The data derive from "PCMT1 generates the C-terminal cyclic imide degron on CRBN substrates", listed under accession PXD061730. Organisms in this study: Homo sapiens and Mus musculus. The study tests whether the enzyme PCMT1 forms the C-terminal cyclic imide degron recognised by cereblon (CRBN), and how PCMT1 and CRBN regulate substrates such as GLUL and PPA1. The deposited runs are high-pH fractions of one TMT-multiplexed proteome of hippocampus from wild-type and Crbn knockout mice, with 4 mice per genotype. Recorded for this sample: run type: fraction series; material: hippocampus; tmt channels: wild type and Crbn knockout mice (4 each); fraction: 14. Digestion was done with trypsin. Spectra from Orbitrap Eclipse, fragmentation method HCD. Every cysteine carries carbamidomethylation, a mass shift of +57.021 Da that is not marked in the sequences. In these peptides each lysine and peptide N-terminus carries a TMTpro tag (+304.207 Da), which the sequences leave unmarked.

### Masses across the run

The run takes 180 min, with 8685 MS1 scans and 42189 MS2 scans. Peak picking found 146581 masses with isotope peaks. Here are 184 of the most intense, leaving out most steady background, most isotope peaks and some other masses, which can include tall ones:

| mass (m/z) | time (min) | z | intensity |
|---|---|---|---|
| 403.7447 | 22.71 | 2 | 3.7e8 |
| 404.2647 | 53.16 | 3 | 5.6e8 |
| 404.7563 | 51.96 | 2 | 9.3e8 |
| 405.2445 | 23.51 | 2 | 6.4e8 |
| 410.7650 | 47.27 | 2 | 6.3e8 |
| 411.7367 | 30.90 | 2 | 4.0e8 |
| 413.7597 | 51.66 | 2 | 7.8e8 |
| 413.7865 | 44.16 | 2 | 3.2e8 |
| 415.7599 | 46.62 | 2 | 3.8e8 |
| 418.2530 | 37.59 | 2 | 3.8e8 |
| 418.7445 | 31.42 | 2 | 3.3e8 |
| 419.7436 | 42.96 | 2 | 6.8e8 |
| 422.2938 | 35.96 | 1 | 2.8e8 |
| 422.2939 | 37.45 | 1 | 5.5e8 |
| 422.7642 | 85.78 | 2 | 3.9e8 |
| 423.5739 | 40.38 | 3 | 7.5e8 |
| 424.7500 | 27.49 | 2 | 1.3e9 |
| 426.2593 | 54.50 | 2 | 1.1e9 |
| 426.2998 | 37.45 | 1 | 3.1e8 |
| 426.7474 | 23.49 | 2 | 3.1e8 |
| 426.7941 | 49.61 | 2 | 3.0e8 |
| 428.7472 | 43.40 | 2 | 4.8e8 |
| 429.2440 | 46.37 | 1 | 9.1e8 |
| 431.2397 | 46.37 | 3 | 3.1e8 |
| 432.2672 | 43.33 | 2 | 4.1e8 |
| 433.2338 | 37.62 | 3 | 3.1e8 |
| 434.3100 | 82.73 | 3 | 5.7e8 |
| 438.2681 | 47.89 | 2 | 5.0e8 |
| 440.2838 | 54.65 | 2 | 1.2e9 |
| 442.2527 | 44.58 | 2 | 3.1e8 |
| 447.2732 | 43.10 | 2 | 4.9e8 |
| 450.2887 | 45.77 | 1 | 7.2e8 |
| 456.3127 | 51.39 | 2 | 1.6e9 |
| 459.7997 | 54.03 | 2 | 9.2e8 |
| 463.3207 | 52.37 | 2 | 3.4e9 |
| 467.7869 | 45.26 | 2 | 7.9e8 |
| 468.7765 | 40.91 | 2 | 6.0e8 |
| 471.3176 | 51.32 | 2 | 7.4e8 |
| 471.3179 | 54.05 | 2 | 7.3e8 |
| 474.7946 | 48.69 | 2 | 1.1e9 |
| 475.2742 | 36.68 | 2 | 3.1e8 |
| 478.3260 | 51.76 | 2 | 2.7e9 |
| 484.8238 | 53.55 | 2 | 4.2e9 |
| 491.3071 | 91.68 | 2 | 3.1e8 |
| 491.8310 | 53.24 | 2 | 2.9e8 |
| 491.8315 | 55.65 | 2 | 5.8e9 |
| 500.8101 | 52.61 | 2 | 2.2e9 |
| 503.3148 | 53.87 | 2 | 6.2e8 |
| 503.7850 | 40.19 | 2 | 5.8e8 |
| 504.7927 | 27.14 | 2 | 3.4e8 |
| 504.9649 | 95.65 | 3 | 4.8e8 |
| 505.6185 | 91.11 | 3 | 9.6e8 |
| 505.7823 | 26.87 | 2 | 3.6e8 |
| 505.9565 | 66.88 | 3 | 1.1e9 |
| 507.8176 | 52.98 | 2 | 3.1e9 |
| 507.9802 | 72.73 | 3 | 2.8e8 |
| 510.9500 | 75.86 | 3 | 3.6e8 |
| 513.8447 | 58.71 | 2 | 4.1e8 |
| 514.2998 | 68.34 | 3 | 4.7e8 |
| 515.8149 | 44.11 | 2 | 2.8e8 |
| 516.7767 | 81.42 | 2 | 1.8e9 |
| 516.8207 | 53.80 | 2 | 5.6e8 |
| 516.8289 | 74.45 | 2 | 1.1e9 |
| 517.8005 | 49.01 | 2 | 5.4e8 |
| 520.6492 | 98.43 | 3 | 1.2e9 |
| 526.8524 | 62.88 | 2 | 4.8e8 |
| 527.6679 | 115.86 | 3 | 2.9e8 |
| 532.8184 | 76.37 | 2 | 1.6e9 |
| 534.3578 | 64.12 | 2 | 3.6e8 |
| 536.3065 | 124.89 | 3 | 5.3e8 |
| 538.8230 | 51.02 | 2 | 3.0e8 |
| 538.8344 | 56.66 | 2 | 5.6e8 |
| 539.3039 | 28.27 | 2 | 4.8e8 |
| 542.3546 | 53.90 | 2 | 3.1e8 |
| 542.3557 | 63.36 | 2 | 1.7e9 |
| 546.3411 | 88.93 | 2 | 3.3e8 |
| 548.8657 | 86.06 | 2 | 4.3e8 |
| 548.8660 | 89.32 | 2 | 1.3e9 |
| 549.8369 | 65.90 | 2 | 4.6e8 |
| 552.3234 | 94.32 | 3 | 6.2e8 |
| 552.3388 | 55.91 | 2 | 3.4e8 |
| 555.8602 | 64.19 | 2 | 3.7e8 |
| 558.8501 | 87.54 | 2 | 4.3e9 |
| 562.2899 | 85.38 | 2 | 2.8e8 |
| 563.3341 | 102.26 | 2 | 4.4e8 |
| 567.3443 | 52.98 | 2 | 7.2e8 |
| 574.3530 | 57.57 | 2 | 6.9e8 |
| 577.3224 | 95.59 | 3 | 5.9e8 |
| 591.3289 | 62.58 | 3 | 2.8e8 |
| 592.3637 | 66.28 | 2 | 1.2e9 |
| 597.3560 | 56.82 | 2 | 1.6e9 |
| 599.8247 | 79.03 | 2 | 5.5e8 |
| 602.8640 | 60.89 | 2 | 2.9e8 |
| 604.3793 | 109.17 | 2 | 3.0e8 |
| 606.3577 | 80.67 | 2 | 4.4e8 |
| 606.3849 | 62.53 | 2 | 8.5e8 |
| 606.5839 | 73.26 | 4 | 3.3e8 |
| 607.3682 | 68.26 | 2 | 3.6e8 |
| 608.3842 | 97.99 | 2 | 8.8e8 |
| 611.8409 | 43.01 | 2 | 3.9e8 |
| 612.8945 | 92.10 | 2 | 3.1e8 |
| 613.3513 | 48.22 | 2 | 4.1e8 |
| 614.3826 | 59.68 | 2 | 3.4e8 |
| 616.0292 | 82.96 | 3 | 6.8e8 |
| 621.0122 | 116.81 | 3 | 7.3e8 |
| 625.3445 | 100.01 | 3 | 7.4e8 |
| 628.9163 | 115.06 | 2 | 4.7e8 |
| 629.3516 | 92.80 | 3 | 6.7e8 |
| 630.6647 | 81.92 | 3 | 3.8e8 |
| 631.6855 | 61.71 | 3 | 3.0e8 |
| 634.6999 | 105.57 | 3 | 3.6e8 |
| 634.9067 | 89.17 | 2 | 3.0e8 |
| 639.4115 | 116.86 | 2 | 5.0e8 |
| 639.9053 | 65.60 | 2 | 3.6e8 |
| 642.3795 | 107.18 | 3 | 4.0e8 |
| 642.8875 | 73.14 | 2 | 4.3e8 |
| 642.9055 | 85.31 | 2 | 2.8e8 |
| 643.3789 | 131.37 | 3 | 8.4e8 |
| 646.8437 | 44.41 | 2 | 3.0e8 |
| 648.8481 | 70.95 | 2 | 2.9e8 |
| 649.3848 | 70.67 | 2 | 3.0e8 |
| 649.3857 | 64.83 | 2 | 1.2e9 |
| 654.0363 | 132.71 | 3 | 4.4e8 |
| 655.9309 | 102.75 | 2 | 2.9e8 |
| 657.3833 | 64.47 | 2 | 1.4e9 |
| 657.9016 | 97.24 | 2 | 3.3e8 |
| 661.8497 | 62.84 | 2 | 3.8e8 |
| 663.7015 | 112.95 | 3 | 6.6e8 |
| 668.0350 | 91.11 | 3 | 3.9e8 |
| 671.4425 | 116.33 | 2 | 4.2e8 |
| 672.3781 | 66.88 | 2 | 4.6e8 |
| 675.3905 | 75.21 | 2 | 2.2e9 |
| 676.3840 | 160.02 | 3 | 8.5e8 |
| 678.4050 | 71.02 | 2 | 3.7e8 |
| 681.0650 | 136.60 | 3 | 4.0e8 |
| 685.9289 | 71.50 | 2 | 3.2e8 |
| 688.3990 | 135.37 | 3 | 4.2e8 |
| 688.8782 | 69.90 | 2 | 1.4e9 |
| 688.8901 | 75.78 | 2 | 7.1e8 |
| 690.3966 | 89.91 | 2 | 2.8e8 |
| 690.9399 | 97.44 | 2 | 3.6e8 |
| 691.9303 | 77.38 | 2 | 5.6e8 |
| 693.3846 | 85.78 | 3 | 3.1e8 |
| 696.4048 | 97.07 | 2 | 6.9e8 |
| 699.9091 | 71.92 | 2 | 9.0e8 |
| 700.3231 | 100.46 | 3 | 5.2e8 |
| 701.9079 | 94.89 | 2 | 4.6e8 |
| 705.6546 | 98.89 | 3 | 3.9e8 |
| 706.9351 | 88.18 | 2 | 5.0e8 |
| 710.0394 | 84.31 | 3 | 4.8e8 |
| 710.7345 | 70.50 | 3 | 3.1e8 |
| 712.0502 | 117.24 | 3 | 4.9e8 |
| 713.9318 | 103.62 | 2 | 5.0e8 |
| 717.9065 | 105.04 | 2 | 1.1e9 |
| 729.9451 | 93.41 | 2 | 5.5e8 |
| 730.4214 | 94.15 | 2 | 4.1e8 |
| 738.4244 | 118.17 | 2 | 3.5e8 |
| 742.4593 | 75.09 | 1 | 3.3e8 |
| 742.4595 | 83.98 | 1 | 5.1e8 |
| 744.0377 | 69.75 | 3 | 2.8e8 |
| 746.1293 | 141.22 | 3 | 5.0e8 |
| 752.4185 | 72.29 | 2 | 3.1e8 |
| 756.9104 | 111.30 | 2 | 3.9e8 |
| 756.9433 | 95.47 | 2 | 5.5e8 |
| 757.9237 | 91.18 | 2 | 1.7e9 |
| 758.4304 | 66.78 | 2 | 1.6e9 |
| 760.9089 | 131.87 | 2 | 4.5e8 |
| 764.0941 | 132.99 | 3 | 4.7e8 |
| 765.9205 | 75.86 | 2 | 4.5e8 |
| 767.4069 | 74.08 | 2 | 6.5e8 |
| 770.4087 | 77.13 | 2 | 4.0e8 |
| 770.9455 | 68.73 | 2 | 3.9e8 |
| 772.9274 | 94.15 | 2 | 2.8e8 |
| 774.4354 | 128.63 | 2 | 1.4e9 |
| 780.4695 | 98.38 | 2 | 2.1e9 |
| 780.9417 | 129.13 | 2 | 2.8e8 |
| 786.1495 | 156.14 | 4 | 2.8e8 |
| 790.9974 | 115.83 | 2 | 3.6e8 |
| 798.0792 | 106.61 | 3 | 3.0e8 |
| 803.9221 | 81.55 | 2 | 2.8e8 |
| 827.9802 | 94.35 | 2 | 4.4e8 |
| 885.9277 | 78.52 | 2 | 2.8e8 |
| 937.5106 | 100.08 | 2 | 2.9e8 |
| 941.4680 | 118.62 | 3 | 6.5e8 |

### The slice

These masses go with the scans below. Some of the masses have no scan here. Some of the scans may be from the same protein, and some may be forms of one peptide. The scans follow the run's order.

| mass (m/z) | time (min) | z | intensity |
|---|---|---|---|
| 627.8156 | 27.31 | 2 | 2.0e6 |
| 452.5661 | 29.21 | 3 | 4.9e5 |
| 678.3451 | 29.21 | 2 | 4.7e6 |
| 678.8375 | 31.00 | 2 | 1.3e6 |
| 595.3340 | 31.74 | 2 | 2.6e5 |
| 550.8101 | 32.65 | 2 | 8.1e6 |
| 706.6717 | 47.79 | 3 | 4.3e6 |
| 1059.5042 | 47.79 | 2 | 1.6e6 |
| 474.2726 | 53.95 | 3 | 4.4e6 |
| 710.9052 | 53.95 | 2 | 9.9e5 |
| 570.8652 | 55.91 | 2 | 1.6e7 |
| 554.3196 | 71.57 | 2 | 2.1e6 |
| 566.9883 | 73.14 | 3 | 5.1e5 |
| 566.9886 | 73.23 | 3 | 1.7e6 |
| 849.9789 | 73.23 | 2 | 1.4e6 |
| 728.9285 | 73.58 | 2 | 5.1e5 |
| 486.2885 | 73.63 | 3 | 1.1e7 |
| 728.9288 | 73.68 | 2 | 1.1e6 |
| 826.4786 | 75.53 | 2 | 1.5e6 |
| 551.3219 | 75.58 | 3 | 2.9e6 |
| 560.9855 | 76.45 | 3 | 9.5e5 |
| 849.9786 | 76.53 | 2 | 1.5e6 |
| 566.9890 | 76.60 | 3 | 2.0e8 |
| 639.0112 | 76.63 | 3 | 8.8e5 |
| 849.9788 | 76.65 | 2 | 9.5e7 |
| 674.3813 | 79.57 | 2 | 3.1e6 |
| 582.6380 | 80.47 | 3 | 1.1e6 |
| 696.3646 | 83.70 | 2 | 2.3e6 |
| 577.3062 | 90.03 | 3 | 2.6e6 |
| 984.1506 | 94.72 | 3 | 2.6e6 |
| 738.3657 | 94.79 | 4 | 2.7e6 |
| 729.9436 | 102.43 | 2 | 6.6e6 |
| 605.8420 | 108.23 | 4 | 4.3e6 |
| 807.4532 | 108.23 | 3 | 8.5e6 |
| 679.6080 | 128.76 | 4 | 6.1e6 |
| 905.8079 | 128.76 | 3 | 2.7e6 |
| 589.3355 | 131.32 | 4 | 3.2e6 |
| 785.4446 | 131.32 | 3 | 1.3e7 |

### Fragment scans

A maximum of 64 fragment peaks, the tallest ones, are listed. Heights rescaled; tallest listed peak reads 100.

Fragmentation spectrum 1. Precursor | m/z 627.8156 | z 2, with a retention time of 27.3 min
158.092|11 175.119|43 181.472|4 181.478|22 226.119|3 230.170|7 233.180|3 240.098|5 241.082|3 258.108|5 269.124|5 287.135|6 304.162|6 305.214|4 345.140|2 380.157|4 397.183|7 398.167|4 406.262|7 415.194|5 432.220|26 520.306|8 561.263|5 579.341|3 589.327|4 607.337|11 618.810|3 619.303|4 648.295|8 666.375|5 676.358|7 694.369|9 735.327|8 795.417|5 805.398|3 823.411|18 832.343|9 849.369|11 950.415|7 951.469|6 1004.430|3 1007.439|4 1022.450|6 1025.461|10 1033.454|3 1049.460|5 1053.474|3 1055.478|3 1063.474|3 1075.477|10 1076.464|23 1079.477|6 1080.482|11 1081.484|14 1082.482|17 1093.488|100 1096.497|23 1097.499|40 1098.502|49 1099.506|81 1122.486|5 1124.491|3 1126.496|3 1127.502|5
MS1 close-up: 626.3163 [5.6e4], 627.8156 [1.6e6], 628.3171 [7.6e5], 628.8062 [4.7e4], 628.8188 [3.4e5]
Ranking: {"TNSSEQER": "firm"}
Peak annotations:
y1	175.12
y2	304.16
y3	432.22
y4	561.26
y5	648.30
y6	735.33
y7	849.37
b1	406.26
b2	520.31
b3	607.34
b4	694.37
b5	823.41
b6	951.47
y1-NH3	158.09
y2-NH3	287.14
y3-NH3	415.19
y7-NH3	832.34
b3-H2O	589.33
b4-H2O	676.36
b5-H2O	805.40
a3	579.34
a4	666.38
a5	795.42
precursor-H2O^2	618.81
precursor-NH3^2	619.30
int. SEQ	345.14
whole tag	305.21

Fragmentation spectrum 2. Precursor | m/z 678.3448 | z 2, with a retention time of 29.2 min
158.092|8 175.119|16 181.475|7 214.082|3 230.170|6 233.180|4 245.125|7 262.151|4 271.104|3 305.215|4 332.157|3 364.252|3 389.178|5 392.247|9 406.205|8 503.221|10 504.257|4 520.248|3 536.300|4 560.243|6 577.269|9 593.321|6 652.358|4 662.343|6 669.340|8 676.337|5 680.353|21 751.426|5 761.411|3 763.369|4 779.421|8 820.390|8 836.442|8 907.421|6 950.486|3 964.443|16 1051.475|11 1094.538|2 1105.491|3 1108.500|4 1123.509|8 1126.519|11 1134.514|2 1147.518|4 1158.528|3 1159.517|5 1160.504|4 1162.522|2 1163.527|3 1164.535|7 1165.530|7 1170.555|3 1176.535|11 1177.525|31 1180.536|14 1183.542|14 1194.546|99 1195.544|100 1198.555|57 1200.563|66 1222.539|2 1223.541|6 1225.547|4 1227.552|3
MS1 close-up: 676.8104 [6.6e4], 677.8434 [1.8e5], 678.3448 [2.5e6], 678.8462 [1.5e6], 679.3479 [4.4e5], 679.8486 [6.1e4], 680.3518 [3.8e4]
Ranking: {"SGSGSVGNGSSR": "firm"}
Peak annotations:
y1	175.12
y2	262.15
y4	406.21
y5	520.25
y6	577.27
y7	676.34
y8	763.37
y9	820.39
y10	907.42
y11	964.44
b1	392.25
b3	536.30
b4	593.32
b5	680.35
b6	779.42
b7	836.44
b8	950.49
b10	1094.54
y1-NH3	158.09
y2-NH3	245.13
y3-NH3	332.16
y4-NH3	389.18
y5-NH3	503.22
y6-NH3	560.24
b5-H2O	662.34
b6-H2O	761.41
b11-NH3	1164.54
a1	364.25
a5	652.36
a6	751.43
precursor-H2O^2	669.34
whole tag	305.22
b11-NH3 M+1	1165.53

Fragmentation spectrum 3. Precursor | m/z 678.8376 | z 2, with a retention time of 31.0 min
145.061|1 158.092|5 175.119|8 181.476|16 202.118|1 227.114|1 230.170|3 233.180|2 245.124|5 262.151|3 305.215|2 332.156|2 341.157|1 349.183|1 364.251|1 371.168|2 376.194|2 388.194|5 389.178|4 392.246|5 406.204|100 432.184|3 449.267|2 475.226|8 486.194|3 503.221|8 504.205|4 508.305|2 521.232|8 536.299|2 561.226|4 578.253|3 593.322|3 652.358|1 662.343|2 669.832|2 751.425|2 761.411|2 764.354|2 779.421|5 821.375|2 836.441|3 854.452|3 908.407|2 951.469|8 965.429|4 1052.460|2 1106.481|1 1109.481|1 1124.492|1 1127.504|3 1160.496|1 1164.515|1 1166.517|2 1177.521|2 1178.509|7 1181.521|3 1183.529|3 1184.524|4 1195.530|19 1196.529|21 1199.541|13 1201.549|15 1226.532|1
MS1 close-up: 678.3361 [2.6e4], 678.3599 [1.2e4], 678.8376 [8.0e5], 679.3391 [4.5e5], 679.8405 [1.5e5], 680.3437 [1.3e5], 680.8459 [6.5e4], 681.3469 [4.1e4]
Against scan 2, the neutral mass is about 0.99 Da heavier. The peaks in common include that scan's b1, b3, b4, b6, b7, y1, y2 and y4. Moved by the same mass: that scan's b8 to 951.47, y5 to 521.23, y6 to 578.25, y8 to 764.35, y9 to 821.38.
Ranking: {"SGSGSVGN[Deamidated]GSSR": "firm"}
Peak annotations:
y1	175.12
y2	262.15
y3	349.18
y4	406.20
y5	521.23
y6	578.25
y8	764.35
y9	821.38
y10	908.41
y11	965.43
b1	392.25
b2	449.27
b3	536.30
b4	593.32
b6	779.42
b7	836.44
b8	951.47
y1-NH3	158.09
y2-NH3	245.12
y3-NH3	332.16
y4-H2O	388.19
y4-NH3	389.18
y5-H2O	503.22
y5-NH3	504.21
y6-NH3	561.23
b5-H2O	662.34
b6-H2O	761.41
a1	364.25
a3	508.31
a6	751.43
precursor-H2O^2	669.83
int. GS	145.06
whole tag	305.22

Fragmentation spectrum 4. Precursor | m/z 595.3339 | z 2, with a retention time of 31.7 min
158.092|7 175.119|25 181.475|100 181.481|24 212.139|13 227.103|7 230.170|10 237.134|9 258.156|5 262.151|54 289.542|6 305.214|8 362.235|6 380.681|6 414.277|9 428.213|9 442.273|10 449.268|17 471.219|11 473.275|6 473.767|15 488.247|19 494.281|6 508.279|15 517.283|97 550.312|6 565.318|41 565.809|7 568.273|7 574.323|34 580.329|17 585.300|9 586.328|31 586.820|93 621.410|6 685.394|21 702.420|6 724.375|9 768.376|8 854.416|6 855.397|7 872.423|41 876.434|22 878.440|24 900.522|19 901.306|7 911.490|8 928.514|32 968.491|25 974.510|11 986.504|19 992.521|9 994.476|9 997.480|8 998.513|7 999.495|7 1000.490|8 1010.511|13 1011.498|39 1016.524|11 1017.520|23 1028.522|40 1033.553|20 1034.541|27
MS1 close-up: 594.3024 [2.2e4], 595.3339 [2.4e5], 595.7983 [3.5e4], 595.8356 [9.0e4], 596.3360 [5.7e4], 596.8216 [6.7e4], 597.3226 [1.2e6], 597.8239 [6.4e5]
Ranking: {"GSPRPESR": "good"}
Peak annotations:
y1	175.12
y2	262.15
y4	488.25
b1	362.24
b2	449.27
b4	702.42
b6	928.51
b7^2	508.28
y1-NH3	158.09
y4-NH3	471.22
y6-NH3	724.38
b4-NH3	685.39
b6-NH3	911.49
b7-NH3	998.51
a6	900.52
precursor-H2O^2	586.33
precursor-NH3^2	586.82
whole tag	305.21

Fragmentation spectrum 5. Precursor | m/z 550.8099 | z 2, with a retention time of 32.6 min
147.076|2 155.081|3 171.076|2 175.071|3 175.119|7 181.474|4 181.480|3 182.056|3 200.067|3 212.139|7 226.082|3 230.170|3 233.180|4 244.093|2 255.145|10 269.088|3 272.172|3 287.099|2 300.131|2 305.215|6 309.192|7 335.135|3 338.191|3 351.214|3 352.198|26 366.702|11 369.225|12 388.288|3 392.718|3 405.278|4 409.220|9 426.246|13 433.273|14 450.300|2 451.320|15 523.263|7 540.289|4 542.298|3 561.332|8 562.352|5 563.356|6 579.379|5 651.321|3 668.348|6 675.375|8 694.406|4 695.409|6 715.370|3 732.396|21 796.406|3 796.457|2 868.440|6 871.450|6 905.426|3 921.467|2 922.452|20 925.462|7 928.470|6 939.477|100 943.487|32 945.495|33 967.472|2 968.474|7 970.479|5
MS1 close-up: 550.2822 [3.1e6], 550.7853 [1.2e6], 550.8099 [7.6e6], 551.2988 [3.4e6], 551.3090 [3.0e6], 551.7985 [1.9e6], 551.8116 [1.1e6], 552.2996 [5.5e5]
Ranking: {"QQNGPPR": "firm"}
Peak annotations:
y1	175.12
y2	272.17
y3	369.23
y4	426.25
y5	540.29
y6	668.35
b1	433.27
b2	561.33
b3	675.38
b4	732.40
y2-NH3	255.15
y3-H2O	351.21
y3-NH3	352.20
y4-NH3	409.22
y5-NH3	523.26
y6-NH3	651.32
b4-NH3	715.37
a1	405.28
precursor-NH3^2	542.30
int. QNG	300.13
whole tag	305.22

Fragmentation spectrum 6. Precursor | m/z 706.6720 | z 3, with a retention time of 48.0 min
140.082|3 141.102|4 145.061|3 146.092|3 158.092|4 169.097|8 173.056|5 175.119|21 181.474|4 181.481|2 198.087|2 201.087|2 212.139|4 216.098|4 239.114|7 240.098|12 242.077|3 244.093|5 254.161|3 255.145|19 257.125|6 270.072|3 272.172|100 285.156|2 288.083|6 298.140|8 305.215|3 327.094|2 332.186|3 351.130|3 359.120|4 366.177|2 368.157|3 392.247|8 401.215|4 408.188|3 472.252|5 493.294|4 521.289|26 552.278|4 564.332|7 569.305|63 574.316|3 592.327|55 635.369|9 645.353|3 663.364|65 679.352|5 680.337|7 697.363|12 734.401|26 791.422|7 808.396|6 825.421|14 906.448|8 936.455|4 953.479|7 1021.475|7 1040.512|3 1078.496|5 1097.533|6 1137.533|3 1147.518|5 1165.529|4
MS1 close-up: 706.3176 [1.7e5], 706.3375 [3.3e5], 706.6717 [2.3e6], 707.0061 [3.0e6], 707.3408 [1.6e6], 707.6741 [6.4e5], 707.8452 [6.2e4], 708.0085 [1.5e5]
Ranking: {"SEAAAGDDGSQQQPAEPR": "firm"}
Peak annotations:
y1	175.12
y2	272.17
y3	401.22
y4	472.25
y5	569.31
y5^2	285.16
y6	697.36
y7	825.42
y8	953.48
y9	1040.51
y10	1097.53
b1	392.25
b2	521.29
b3	592.33
b4	663.36
b5	734.40
b6	791.42
b7	906.45
b8	1021.48
b9	1078.50
b10	1165.53
y1-NH3	158.09
y2-H2O	254.16
y2-NH3	255.15
y5-NH3	552.28
y6-H2O	679.35
y6-NH3	680.34
y7-NH3	808.40
y8-NH3	936.46
b3-H2O	574.32
b4-H2O	645.35
b10-H2O	1147.52
a2	493.29
a3	564.33
a4	635.37
a10	1137.53
int. PA-CO	141.10
int. GS	145.06
int. PA	169.10
int. GD	173.06
int. SQ-H2O	198.09
int. EA	201.09
int. SQ	216.10
int. AGD	244.09
int. QQ	257.13
int. GDD	288.08
int. PAE	298.14
int. AGDD	359.12
whole tag	305.22

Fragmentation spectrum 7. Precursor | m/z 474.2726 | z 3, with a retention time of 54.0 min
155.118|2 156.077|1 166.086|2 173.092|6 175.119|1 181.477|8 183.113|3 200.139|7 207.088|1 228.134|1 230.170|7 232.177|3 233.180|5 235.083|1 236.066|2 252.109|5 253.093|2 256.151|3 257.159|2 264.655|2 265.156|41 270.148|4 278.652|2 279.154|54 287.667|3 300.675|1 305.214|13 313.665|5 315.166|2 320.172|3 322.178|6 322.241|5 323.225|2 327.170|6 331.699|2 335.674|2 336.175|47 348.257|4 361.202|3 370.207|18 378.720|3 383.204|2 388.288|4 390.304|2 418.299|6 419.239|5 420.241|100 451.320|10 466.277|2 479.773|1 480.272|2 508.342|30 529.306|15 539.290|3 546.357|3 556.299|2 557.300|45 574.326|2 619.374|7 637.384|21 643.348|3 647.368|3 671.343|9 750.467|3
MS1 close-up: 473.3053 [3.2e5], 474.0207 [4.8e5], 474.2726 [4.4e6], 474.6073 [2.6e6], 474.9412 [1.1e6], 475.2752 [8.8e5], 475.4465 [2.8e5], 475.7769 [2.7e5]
Ranking: {"DHNIEGK": "firm"}
Peak annotations:
y1	451.32
y2	508.34
y3	637.38
y4	750.47
b1	420.24
b2	557.30
b2^2	279.15
b3	671.34
b3^2	336.18
y3-H2O	619.37
b2-H2O	539.29
b2-H2O^2	270.15
b3-H2O^2	327.17
a2	529.31
a3	643.35
int. NI-CO	200.14
int. NI	228.13
int. HN	252.11
whole tag	305.21

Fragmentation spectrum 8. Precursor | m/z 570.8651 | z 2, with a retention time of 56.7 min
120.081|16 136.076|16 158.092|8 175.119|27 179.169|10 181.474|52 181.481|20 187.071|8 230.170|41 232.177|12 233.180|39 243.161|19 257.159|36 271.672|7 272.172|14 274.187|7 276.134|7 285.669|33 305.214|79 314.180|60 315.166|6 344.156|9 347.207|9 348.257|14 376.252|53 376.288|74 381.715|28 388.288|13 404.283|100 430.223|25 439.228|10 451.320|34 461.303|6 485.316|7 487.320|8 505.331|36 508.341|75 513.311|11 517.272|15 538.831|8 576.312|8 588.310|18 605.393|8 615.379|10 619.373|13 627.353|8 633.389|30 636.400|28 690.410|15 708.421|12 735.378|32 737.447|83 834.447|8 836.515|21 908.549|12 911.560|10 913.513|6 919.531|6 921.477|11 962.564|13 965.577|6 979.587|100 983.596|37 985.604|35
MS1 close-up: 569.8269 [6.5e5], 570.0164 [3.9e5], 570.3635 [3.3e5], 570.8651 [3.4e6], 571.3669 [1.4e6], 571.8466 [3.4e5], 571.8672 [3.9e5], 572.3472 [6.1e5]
Ranking: unidentified

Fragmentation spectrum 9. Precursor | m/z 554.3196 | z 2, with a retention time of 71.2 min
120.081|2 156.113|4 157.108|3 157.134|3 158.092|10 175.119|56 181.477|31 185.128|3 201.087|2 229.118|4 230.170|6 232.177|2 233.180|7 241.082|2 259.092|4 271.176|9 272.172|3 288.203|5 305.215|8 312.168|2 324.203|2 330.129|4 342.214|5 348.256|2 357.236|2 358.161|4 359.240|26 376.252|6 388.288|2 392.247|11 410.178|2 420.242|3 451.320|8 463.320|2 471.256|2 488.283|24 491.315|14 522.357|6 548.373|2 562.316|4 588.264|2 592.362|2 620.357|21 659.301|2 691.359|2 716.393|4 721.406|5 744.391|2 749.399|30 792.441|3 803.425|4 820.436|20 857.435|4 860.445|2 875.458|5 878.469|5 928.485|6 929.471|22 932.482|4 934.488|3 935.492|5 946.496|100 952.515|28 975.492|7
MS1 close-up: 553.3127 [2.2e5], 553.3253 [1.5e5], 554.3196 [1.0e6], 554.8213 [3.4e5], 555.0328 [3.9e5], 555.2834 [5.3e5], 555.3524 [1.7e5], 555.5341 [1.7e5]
Ranking: {"SVEEAIR": "good", "SVEEALR": "speculative"}
Peak annotations under the best match:
y1	175.12
y2	288.20
y3	359.24
y4	488.28
y6	716.39
b1	392.25
b2	491.32
b3	620.36
b4	749.40
b5	820.44
y1-H2O	157.11
y1-NH3	158.09
y2-NH3	271.18
y3-NH3	342.21
y4-NH3	471.26
a2	463.32
a3	592.36
a4	721.41
a5	792.44
int. AI-CO	157.13
int. AI	185.13
int. EA	201.09
int. VE	229.12
int. EE-H2O	241.08
int. EE	259.09
int. EEA	330.13
int. VEE	358.16
whole tag	305.22

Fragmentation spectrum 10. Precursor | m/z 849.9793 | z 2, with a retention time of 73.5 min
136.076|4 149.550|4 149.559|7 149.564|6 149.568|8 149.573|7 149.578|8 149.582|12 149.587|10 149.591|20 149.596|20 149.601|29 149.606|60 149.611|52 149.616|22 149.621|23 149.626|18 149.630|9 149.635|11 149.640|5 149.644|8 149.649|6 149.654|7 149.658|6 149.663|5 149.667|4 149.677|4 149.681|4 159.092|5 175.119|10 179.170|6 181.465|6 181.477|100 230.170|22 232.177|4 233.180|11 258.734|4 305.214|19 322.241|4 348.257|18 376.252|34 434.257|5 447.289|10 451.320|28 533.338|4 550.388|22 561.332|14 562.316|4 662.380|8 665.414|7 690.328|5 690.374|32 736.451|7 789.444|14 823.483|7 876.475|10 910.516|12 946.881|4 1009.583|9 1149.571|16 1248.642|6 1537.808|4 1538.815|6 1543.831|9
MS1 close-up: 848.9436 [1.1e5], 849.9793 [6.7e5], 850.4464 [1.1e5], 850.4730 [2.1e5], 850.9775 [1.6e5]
Ranking: {"AANEVSSADVK": "firm"}
Peak annotations:
y1	451.32
y2	550.39
y3	665.41
y4	736.45
y5	823.48
y6	910.52
y7	1009.58
b1	376.25
b2	447.29
b3	561.33
b4	690.37
b5	789.44
b6	876.48
b9	1149.57
b10	1248.64
a1	348.26
a3	533.34
a4	662.38
whole tag	305.21

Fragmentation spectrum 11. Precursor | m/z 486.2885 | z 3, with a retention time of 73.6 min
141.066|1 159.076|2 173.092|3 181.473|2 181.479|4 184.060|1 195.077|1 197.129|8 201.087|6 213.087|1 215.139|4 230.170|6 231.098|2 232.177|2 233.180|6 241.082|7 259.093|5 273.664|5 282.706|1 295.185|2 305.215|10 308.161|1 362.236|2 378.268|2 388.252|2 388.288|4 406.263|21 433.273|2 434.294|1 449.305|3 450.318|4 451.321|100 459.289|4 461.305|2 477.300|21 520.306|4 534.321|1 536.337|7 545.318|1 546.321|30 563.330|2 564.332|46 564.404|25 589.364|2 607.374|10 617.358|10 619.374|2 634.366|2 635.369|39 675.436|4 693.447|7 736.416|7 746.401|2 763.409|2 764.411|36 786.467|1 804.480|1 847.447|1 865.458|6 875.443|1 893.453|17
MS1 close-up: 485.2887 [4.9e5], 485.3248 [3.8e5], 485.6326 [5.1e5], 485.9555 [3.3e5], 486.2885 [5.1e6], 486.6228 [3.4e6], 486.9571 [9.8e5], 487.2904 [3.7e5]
Ranking: {"TASAEEIK": "firm"}
Peak annotations:
y1	451.32
y2	564.40
y2^2	282.71
y3	693.45
b1	406.26
b2	477.30
b3	564.33
b4	635.37
b5	764.41
b6	893.45
y1-NH3	434.29
y3-H2O	675.44
y4-H2O	804.48
b2-H2O	459.29
b3-H2O	546.32
b4-H2O	617.36
b5-H2O	746.40
b6-H2O	875.44
a1	378.27
a2	449.31
a3	536.34
a4	607.37
a5	736.42
a6	865.46
int. AS-H2O	141.07
int. AS	159.08
int. AE-CO	173.09
int. AE	201.09
int. EE-CO	231.10
int. EE-H2O	241.08
int. EE	259.09
whole tag	305.22

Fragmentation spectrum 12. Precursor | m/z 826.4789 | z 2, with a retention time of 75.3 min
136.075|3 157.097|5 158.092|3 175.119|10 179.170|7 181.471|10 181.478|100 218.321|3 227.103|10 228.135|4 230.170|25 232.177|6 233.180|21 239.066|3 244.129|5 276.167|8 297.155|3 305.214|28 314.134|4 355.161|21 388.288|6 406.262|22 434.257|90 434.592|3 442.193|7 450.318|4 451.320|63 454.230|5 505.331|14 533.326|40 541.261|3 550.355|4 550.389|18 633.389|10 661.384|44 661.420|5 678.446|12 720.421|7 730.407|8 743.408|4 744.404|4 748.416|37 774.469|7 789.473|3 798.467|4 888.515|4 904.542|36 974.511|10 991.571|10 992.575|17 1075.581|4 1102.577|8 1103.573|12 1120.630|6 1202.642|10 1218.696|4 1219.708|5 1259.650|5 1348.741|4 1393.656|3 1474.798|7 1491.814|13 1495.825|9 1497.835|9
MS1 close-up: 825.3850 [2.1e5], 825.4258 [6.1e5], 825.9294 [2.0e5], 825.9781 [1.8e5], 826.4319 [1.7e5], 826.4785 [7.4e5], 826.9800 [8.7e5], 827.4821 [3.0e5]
Ranking: {"EVQSPEQVK": "firm"}
Peak annotations:
y1	451.32
y2	550.39
y3	678.45
y5	904.54
y6	991.57
y8	1218.70
b1	434.26
b2	533.33
b3	661.38
b4	748.42
b6	974.51
b7	1102.58
y3-NH3	661.42
y4-H2O	789.47
b4-H2O	730.41
a1	406.26
a2	505.33
a3	633.39
a4	720.42
int. PE	227.10
int. VQ	228.14
int. SPE	314.13
int. PEQ	355.16
int. QSPE	442.19
int. PEQV	454.23
whole tag	305.21
y8 M+1	1219.71

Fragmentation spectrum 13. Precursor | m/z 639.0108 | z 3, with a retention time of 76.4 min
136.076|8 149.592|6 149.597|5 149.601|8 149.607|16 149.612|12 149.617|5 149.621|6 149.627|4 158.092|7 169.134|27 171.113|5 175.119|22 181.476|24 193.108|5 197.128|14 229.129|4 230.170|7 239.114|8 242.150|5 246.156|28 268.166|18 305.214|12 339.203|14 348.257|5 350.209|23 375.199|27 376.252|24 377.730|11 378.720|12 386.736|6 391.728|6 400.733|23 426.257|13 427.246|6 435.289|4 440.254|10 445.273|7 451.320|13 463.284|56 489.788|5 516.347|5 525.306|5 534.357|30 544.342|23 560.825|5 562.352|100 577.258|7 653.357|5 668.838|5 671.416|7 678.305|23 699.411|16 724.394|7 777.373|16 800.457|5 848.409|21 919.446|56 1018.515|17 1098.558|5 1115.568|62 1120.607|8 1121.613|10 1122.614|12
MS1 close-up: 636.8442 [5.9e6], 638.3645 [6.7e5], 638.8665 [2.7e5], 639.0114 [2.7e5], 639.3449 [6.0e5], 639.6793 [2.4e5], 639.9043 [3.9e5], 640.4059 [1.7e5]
Ranking: {"ASVHTPVAAVTSDEAR": "firm"}
Peak annotations:
y1	175.12
y2	246.16
y3	375.20
y5	577.26
y6	678.31
y7	777.37
y8	848.41
y9	919.45
y10	1018.52
y11	1115.57
b1	376.25
b2	463.28
b3	562.35
b4	699.41
b4^2	350.21
b5	800.46
b5^2	400.73
y1-NH3	158.09
y2-NH3	229.13
b2-H2O	445.27
b3-H2O	544.34
b5-H2O^2	391.73
b6-H2O^2	440.25
b7-H2O^2	489.79
b8-H2O^2	525.31
b9-H2O^2	560.83
a1	348.26
a2	435.29
a3	534.36
a4	671.42
int. PV-CO	169.13
int. VA	171.11
int. PV	197.13
int. HT	239.11
int. VAA	242.15
int. PVA	268.17
int. PVAA	339.20
whole tag	305.21

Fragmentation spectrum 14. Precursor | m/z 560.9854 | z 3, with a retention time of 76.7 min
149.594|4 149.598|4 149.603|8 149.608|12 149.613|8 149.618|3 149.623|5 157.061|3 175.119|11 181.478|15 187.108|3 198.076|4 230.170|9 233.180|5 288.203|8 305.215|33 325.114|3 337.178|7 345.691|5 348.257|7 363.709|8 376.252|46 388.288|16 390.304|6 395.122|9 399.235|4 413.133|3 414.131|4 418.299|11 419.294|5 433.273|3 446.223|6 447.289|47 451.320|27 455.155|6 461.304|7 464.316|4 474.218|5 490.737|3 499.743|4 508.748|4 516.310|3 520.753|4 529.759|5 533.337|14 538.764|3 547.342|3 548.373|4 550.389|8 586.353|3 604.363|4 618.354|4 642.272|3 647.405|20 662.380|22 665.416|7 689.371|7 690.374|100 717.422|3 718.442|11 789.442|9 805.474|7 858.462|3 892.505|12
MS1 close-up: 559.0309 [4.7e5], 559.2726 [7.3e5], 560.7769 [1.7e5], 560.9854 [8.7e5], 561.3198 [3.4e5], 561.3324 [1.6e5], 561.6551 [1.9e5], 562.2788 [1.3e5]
Against scan 10, this peptide measures about 18.01 Da lighter. Shared peaks include that scan's b1, b2, b4, b5, y1 and y2. Shifted by that mass: that scan's y3 to 647.41, y4 to 718.44, y5 to 805.47, y6 to 892.51.
Ranking: {"AANEVSSAD[Dehydrated]VK": "fair", "AANEVSS[Dehydrated]ADVK": "speculative"}
Peak annotations under the best match:
y1	451.32
y2	550.39
y3	647.41
y4	718.44
y5	805.47
y6	892.51
b1	376.25
b2	447.29
b4	690.37
b5	789.44
b6-H2O	858.46
a1	348.26
a2	419.29
a3	533.34
a4	662.38
int. VS	187.11
whole tag	305.22

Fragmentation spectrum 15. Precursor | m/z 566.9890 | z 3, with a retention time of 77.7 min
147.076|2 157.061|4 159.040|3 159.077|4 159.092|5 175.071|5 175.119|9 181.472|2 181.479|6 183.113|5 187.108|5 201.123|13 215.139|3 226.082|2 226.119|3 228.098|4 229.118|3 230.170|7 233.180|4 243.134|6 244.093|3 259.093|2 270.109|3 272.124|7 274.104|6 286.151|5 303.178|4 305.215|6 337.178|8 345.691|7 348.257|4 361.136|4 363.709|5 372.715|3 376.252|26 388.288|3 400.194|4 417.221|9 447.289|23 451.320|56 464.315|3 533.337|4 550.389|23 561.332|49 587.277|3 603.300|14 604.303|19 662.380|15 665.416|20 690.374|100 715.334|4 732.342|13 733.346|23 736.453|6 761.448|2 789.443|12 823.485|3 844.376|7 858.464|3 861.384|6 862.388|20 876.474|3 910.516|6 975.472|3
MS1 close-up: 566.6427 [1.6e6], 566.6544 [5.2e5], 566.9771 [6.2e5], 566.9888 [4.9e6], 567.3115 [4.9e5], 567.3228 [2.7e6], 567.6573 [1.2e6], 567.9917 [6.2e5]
Same neutral mass as scan 10, at another charge, but 4 min later. Recurring here: scan 10's b5, b6, y1, y2, y3, y4, y5 and y6.
Ranking: {"AANEVSSADVK": "firm"}
Peak annotations:
y1	451.32
y2	550.39
y3	665.42
y4	736.45
y5	823.49
y6	910.52
b1	376.25
b2	447.29
b3	561.33
b4	690.37
b5	789.44
b6	876.47
b6-H2O	858.46
a1	348.26
a3	533.34
a4	662.38
a5	761.45
int. SS-CO	147.08
int. SS-H2O	157.06
int. SA	159.08
int. SS	175.07
int. VS	187.11
int. EV-CO	201.12
int. NE-H2O	226.08
int. EV	229.12
int. NE	244.09
int. SAD	274.10
int. SSAD	361.14
whole tag	305.22

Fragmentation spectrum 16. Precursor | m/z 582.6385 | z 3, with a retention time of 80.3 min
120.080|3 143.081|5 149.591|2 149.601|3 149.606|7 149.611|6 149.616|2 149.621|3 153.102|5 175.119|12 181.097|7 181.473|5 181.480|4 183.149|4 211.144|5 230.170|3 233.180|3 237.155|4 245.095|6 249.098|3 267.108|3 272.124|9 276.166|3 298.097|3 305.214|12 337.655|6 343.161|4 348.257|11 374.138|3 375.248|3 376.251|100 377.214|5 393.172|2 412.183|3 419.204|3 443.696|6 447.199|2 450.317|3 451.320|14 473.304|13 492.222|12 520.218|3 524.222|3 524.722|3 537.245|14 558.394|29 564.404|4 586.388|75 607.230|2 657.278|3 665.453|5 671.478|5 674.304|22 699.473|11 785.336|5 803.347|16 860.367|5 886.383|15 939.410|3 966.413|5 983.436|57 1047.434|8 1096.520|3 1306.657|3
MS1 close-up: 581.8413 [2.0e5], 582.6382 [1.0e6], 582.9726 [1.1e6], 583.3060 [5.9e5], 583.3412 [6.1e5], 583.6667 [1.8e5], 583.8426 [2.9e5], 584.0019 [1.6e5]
Ranking: {"APLIPM[Oxidation]EHCTTR": "firm"}
Peak annotations:
y1	175.12
y2	276.17
y3	377.21
y4	537.25
y5	674.30
y5^2	337.66
y6	803.35
y8	1047.43
y8^2	524.22
b1	376.25
b2	473.30
b3	586.39
b4	699.47
y4-NH3	520.22
y5-NH3	657.28
y6-H2O	785.34
y6-H2O^2	393.17
y7-CH4SO	886.38
y8-CH4SO	983.44
y8-CH4SO^2	492.22
y9-CH4SO	1096.52
y11-CH4SO	1306.66
a1	348.26
a3	558.39
a4	671.48
int. PL-CO	183.15
int. PL	211.14
int. PM[Oxidation]	245.10
int. EH-H2O	249.10
int. EH	267.11
int. HC	298.10
int. PM[Oxidation]E	374.14
whole tag	305.21
y8^2 M+1	524.72

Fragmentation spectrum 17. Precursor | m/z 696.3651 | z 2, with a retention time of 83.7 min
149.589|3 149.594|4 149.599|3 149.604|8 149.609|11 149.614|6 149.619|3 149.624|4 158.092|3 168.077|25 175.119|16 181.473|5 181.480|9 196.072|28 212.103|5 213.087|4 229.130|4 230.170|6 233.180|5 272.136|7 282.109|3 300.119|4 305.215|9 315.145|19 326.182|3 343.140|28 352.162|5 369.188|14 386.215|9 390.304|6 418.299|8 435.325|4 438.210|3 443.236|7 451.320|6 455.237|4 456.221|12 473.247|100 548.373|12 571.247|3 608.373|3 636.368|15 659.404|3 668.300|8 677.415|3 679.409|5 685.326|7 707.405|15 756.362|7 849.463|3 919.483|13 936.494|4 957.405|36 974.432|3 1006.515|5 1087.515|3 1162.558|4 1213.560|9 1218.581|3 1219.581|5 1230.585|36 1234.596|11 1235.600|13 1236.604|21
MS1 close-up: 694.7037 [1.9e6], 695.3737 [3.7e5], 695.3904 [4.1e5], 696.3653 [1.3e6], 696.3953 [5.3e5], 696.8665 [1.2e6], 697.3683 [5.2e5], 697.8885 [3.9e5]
Ranking: {"LW[Dioxidation]APDSPNR": "good"}
Peak annotations:
y1	175.12
y3	386.22
y4	473.25
y6	685.33
y7	756.36
y8	974.43
b1	418.30
b2	636.37
b3	707.41
b5	919.48
b6	1006.52
y1-NH3	158.09
y2-NH3	272.14
y3-NH3	369.19
y4-H2O	455.24
y4-NH3	456.22
y5-NH3	571.25
y6-NH3	668.30
y8-NH3	957.41
a1	390.30
a2	608.37
a3	679.41
int. PN	212.10
int. PD	213.09
int. PDS-H2O	282.11
int. PDS	300.12
whole tag	305.22

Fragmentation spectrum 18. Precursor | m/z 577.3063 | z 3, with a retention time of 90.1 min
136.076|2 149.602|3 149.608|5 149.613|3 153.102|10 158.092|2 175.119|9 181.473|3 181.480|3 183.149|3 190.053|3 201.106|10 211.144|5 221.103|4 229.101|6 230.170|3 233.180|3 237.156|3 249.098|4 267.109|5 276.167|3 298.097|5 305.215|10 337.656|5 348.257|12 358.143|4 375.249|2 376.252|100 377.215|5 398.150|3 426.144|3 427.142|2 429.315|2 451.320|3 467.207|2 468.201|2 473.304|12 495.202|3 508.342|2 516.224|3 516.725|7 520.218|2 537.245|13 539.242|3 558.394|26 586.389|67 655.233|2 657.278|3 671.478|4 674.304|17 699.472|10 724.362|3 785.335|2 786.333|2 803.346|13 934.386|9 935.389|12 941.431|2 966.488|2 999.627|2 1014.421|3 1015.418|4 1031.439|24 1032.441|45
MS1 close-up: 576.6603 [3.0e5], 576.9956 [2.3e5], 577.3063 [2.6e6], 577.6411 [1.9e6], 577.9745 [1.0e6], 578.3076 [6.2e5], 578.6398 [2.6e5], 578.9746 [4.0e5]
Against scan 16, the neutral mass is about 16.00 Da lighter. Shared peaks include that scan's b4, y1, y2, y3, y4, y5, y5^2 and y6. Moved by the same mass, divided by the ion's charge: that scan's y8 to 1031.44, y8^2 to 516.22.
Ranking: {"APLIPMEHCTTR": "firm"}
Peak annotations:
y1	175.12
y2	276.17
y3	377.22
y4	537.25
y5	674.30
y5^2	337.66
y6	803.35
y7	934.39
y8	1031.44
y8^2	516.22
b1	376.25
b2	473.30
b3	586.39
b4	699.47
y1-NH3	158.09
y4-NH3	520.22
y5-NH3	657.28
y6-H2O	785.34
y8-NH3	1014.42
a1	348.26
a3	558.39
a4	671.48
int. PL-CO	183.15
int. PM-CO	201.11
int. PL	211.14
int. PM	229.10
int. EH-H2O	249.10
int. EH	267.11
int. HC	298.10
int. PME	358.14
int. MEH	398.15
int. EHC	427.14
int. PMEH	495.20
int. PMEHC	655.23
whole tag	305.22

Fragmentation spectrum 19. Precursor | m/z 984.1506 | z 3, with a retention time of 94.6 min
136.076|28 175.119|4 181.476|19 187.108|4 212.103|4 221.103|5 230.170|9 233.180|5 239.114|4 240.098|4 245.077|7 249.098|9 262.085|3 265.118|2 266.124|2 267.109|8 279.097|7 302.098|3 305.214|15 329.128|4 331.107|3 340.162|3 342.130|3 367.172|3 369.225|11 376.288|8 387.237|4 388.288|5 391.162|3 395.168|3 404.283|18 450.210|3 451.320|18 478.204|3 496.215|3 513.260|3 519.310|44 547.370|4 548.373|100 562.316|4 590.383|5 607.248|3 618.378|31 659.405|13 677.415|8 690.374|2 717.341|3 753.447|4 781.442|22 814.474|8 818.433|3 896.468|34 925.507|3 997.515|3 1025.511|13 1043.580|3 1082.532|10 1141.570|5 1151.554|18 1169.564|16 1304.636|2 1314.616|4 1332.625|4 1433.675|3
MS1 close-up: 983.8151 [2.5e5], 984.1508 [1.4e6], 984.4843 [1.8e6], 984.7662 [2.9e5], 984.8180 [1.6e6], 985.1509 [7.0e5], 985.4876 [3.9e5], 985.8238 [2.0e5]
Ranking: {"VDVYDEGSYTCSVQTQHEPK": "firm"}
Peak annotations:
y1	451.32
y2	548.37
y3	677.42
y4	814.47
y6	1043.58
b1	404.28
b2	519.31
b3	618.38
b4	781.44
b5	896.47
b6	1025.51
b7	1082.53
b8	1169.56
b9	1332.63
b10	1433.68
y3-H2O	659.41
y5-NH3	925.51
b8-H2O	1151.55
b9-H2O	1314.62
a1	376.29
a3	590.38
a4	753.45
a6	997.52
a8	1141.57
a9	1304.64
int. SV	187.11
int. HE-CO	239.11
int. DE	245.08
int. HE-H2O	249.10
int. TC	262.09
int. YT	265.12
int. QH	266.12
int. HE	267.11
int. YD	279.10
int. DEG	302.10
int. TQH	367.17
int. QHE	395.17
int. TQHE	496.22
immonium Y	136.08
whole tag	305.21

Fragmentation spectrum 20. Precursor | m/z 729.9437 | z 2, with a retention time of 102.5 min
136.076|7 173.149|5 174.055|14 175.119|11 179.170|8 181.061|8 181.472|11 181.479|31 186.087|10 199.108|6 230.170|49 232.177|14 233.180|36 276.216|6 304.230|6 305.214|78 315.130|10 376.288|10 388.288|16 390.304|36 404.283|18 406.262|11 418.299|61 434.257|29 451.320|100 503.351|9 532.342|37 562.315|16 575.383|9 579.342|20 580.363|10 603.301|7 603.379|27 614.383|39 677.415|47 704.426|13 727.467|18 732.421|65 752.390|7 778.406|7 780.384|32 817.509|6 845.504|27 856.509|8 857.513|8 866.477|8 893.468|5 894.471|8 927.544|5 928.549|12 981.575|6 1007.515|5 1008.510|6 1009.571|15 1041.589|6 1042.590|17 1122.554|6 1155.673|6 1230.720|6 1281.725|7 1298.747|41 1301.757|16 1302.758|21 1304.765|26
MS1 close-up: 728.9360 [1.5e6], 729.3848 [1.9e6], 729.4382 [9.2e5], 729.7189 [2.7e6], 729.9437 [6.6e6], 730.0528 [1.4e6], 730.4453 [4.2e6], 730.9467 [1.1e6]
Ranking: {"LNAELYK": "firm"}
Peak annotations:
y1	451.32
y2	614.38
y3	727.47
y4	856.51
y5	927.54
y6	1041.59
b1	418.30
b2	532.34
b3	603.38
b4	732.42
b5	845.50
a1	390.30
a3	575.38
a4	704.43
a5	817.51
int. NAE	315.13
immonium Y	136.08
whole tag	305.21
y4 M+1	857.51

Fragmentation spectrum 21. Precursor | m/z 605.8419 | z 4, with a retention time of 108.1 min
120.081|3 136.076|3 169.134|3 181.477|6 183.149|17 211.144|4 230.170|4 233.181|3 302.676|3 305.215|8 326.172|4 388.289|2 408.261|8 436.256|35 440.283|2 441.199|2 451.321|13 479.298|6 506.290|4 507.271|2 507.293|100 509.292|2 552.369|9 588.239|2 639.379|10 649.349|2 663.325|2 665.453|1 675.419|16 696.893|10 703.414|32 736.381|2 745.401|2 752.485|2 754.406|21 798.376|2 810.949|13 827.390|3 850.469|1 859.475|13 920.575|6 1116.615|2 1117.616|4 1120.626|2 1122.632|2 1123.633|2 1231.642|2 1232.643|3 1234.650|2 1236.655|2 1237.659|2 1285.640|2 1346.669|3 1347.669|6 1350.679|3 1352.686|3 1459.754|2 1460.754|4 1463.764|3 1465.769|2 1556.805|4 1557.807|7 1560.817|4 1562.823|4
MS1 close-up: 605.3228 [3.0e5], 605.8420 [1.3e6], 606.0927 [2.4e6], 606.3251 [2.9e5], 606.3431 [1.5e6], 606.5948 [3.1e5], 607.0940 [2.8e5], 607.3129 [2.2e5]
Ranking: {"MAPVPLDDSNRPASLTK": "firm"}
Peak annotations:
y1	451.32
y2	552.37
y3	665.45
y4	752.49
y6	920.58
y9^2	639.38
y10^2	696.89
y11^2	754.41
y12^2	810.95
y13^2	859.48
b1	436.26
b2	507.29
b4	703.41
y11-H2O^2	745.40
y13-H2O^2	850.47
a1	408.26
a2	479.30
a4	675.42
int. PL-CO	183.15
int. PL	211.14
int. PLD	326.17
int. PLDD	441.20
whole tag	305.22

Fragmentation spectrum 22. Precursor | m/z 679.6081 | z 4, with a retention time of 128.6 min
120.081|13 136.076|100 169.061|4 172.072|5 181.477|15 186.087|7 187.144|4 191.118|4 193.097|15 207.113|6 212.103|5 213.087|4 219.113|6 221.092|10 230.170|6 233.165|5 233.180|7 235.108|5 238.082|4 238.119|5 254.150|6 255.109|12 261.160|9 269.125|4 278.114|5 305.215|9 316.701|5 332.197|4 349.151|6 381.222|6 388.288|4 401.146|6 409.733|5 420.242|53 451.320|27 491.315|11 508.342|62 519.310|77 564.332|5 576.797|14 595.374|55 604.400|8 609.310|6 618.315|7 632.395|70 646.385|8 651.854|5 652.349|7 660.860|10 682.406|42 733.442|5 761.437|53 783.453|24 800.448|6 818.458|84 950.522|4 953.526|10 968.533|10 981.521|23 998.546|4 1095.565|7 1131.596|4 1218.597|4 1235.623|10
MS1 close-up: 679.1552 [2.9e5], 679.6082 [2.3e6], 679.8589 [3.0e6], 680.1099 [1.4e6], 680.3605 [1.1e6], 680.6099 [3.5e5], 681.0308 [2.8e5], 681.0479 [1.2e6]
Ranking: {"DVLEGYNGTIFAYGQTSSGK": "firm"}
Peak annotations:
y1	451.32
y2	508.34
y3	595.37
y4	682.41
y5	783.45
y7	968.53
y8	1131.60
b1	420.24
b2	519.31
b3	632.40
b4	761.44
b5	818.46
b6	981.52
b7	1095.57
y7-H2O	950.52
b5-H2O	800.45
b9-H2O	1235.62
a2	491.32
a3	604.40
a4	733.44
a6	953.53
int. NG	172.07
int. GQ	186.09
int. FA-CO	191.12
int. GY-CO	193.10
int. AY-CO	207.11
int. FA	219.11
int. GY	221.09
int. IF-CO	233.17
int. AY	235.11
int. IF	261.16
int. YN	278.11
int. IFA	332.20
int. YGQ	349.15
immonium F	120.08
immonium Y	136.08
whole tag	305.22

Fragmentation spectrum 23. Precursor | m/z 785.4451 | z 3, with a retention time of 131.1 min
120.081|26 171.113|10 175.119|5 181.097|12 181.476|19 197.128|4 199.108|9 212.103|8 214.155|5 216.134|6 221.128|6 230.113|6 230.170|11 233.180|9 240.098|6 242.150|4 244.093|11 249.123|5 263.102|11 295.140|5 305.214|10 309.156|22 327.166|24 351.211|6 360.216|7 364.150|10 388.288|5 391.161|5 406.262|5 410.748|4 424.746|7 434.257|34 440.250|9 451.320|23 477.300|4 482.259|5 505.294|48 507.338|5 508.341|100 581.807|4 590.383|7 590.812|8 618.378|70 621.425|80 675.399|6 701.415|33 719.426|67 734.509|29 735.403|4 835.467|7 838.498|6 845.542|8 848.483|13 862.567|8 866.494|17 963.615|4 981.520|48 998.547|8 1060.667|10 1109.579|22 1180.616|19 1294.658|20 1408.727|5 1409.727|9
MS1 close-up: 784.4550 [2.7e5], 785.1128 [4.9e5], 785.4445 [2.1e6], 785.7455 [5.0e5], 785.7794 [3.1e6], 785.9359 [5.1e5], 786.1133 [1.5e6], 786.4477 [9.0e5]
Ranking: {"EALTFDQANPTQILGK": "firm"}
Peak annotations:
y1	451.32
y2	508.34
y3	621.43
y4	734.51
y5	862.57
y6	963.62
y7	1060.67
b1	434.26
b2	505.29
b3	618.38
b4	719.43
b5	866.49
b6	981.52
b7	1109.58
b8	1180.62
b9	1294.66
y5-NH3	845.54
b4-H2O	701.42
b5-H2O	848.48
a1	406.26
a2	477.30
a3	590.38
a5	838.50
int. LG	171.11
int. PT-H2O	181.10
int. PT	199.11
int. NP	212.10
int. QI-CO	214.16
int. TF-CO	221.13
int. TQ	230.11
int. QI	242.15
int. DQ	244.09
int. TF	249.12
int. FD	263.10
int. PTQ-H2O	309.16
int. PTQ	327.17
int. TFD	364.15
int. FDQ	391.16
int. PTQI	440.25
immonium F	120.08
whole tag	305.21

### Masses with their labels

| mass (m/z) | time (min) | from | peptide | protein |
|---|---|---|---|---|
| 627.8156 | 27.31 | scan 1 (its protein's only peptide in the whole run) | TNSSEQER | Wdr37 (rests on one peptide) |
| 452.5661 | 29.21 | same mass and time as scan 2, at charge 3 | SGSGSVGNGSSR | Bclaf1 |
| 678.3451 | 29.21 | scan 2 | SGSGSVGNGSSR | Bclaf1 |
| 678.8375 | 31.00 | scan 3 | SGSGSVGN[Deamidated]GSSR | Bclaf1 |
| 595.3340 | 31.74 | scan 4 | GSPRPESR | Tmem245 |
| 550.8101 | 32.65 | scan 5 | QQNGPPR | Pdlim5 |
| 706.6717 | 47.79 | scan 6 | SEAAAGDDGSQQQPAEPR | Myef2 |
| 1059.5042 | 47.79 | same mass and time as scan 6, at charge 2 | SEAAAGDDGSQQQPAEPR | Myef2 |
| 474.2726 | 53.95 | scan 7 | DHNIEGK | Plaa |
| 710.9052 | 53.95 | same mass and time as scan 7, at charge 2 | DHNIEGK | Plaa |
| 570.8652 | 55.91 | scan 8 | no label | - |
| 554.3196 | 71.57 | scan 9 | SVEEAIR | Tmem245 (or a close relative) |
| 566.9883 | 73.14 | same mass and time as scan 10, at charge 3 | AANEVSSADVK | Lsamp |
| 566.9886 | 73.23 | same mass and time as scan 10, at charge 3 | AANEVSSADVK | Lsamp |
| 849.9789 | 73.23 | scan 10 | AANEVSSADVK | Lsamp |
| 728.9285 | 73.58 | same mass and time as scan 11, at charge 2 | TASAEEIK | Plaa |
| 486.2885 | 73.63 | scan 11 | TASAEEIK | Plaa |
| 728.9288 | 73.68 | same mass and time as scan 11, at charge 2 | TASAEEIK | Plaa |
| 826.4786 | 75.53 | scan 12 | EVQSPEQVK | Bclaf1 |
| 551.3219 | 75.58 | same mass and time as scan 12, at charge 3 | EVQSPEQVK | Bclaf1 |
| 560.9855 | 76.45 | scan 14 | AANEVSSAD[Dehydrated]VK (site uncertain) | Lsamp |
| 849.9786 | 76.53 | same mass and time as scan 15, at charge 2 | AANEVSSADVK | Lsamp |
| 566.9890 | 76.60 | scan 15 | AANEVSSADVK | Lsamp |
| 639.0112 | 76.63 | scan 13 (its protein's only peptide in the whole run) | ASVHTPVAAVTSDEAR | Acap2 (rests on one peptide) |
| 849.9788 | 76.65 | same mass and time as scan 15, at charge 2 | AANEVSSADVK | Lsamp |
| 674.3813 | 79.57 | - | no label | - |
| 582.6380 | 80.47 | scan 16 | APLIPM[Oxidation]EHCTTR | Sparc |
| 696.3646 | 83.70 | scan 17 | LW[Dioxidation]APDSPNR | Plaa |
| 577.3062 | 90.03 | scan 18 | APLIPMEHCTTR | Sparc |
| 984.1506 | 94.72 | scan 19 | VDVYDEGSYTCSVQTQHEPK | Lsamp |
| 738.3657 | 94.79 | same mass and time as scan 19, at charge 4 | VDVYDEGSYTCSVQTQHEPK | Lsamp |
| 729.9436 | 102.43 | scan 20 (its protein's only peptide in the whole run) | LNAELYK | Chchd6 (rests on one peptide) |
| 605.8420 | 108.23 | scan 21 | MAPVPLDDSNRPASLTK | Bclaf1 |
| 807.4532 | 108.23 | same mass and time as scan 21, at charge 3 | MAPVPLDDSNRPASLTK | Bclaf1 |
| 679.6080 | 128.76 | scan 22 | DVLEGYNGTIFAYGQTSSGK | Kif5b (or a close relative) |
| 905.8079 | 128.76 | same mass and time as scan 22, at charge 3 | DVLEGYNGTIFAYGQTSSGK | Kif5b (or a close relative) |
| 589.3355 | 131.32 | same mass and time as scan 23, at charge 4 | EALTFDQANPTQILGK | Plaa |
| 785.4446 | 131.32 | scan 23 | EALTFDQANPTQILGK | Plaa |

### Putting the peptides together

- Scans 2, 3, 12 and 21: 3 peptides of Bcl-2-associated transcription factor 1 (Bclaf1, Q8K019). These scans cover residues 271-282, 491-499 and 549-565 of its 919 residues.
- Scans 4 and 9: 2 peptides of Transmembrane protein 245 (Tmem245, B1AZA5). These scans cover residues 15-22 and 699-705 of its 876 residues. 1 of the peptides could also come from a close relative.
- Scans 7, 11, 17 and 23: 4 peptides of Phospholipase A-2-activating protein (Plaa, P27612). These scans cover residues 45-53, 304-311, 539-554 and 715-721 of its 794 residues.
- Scans 10, 14, 15 and 19: 2 peptides of Limbic system-associated membrane protein (Lsamp, Q8BLK3). These scans cover residues 101-120 and 199-209 of its 341 residues.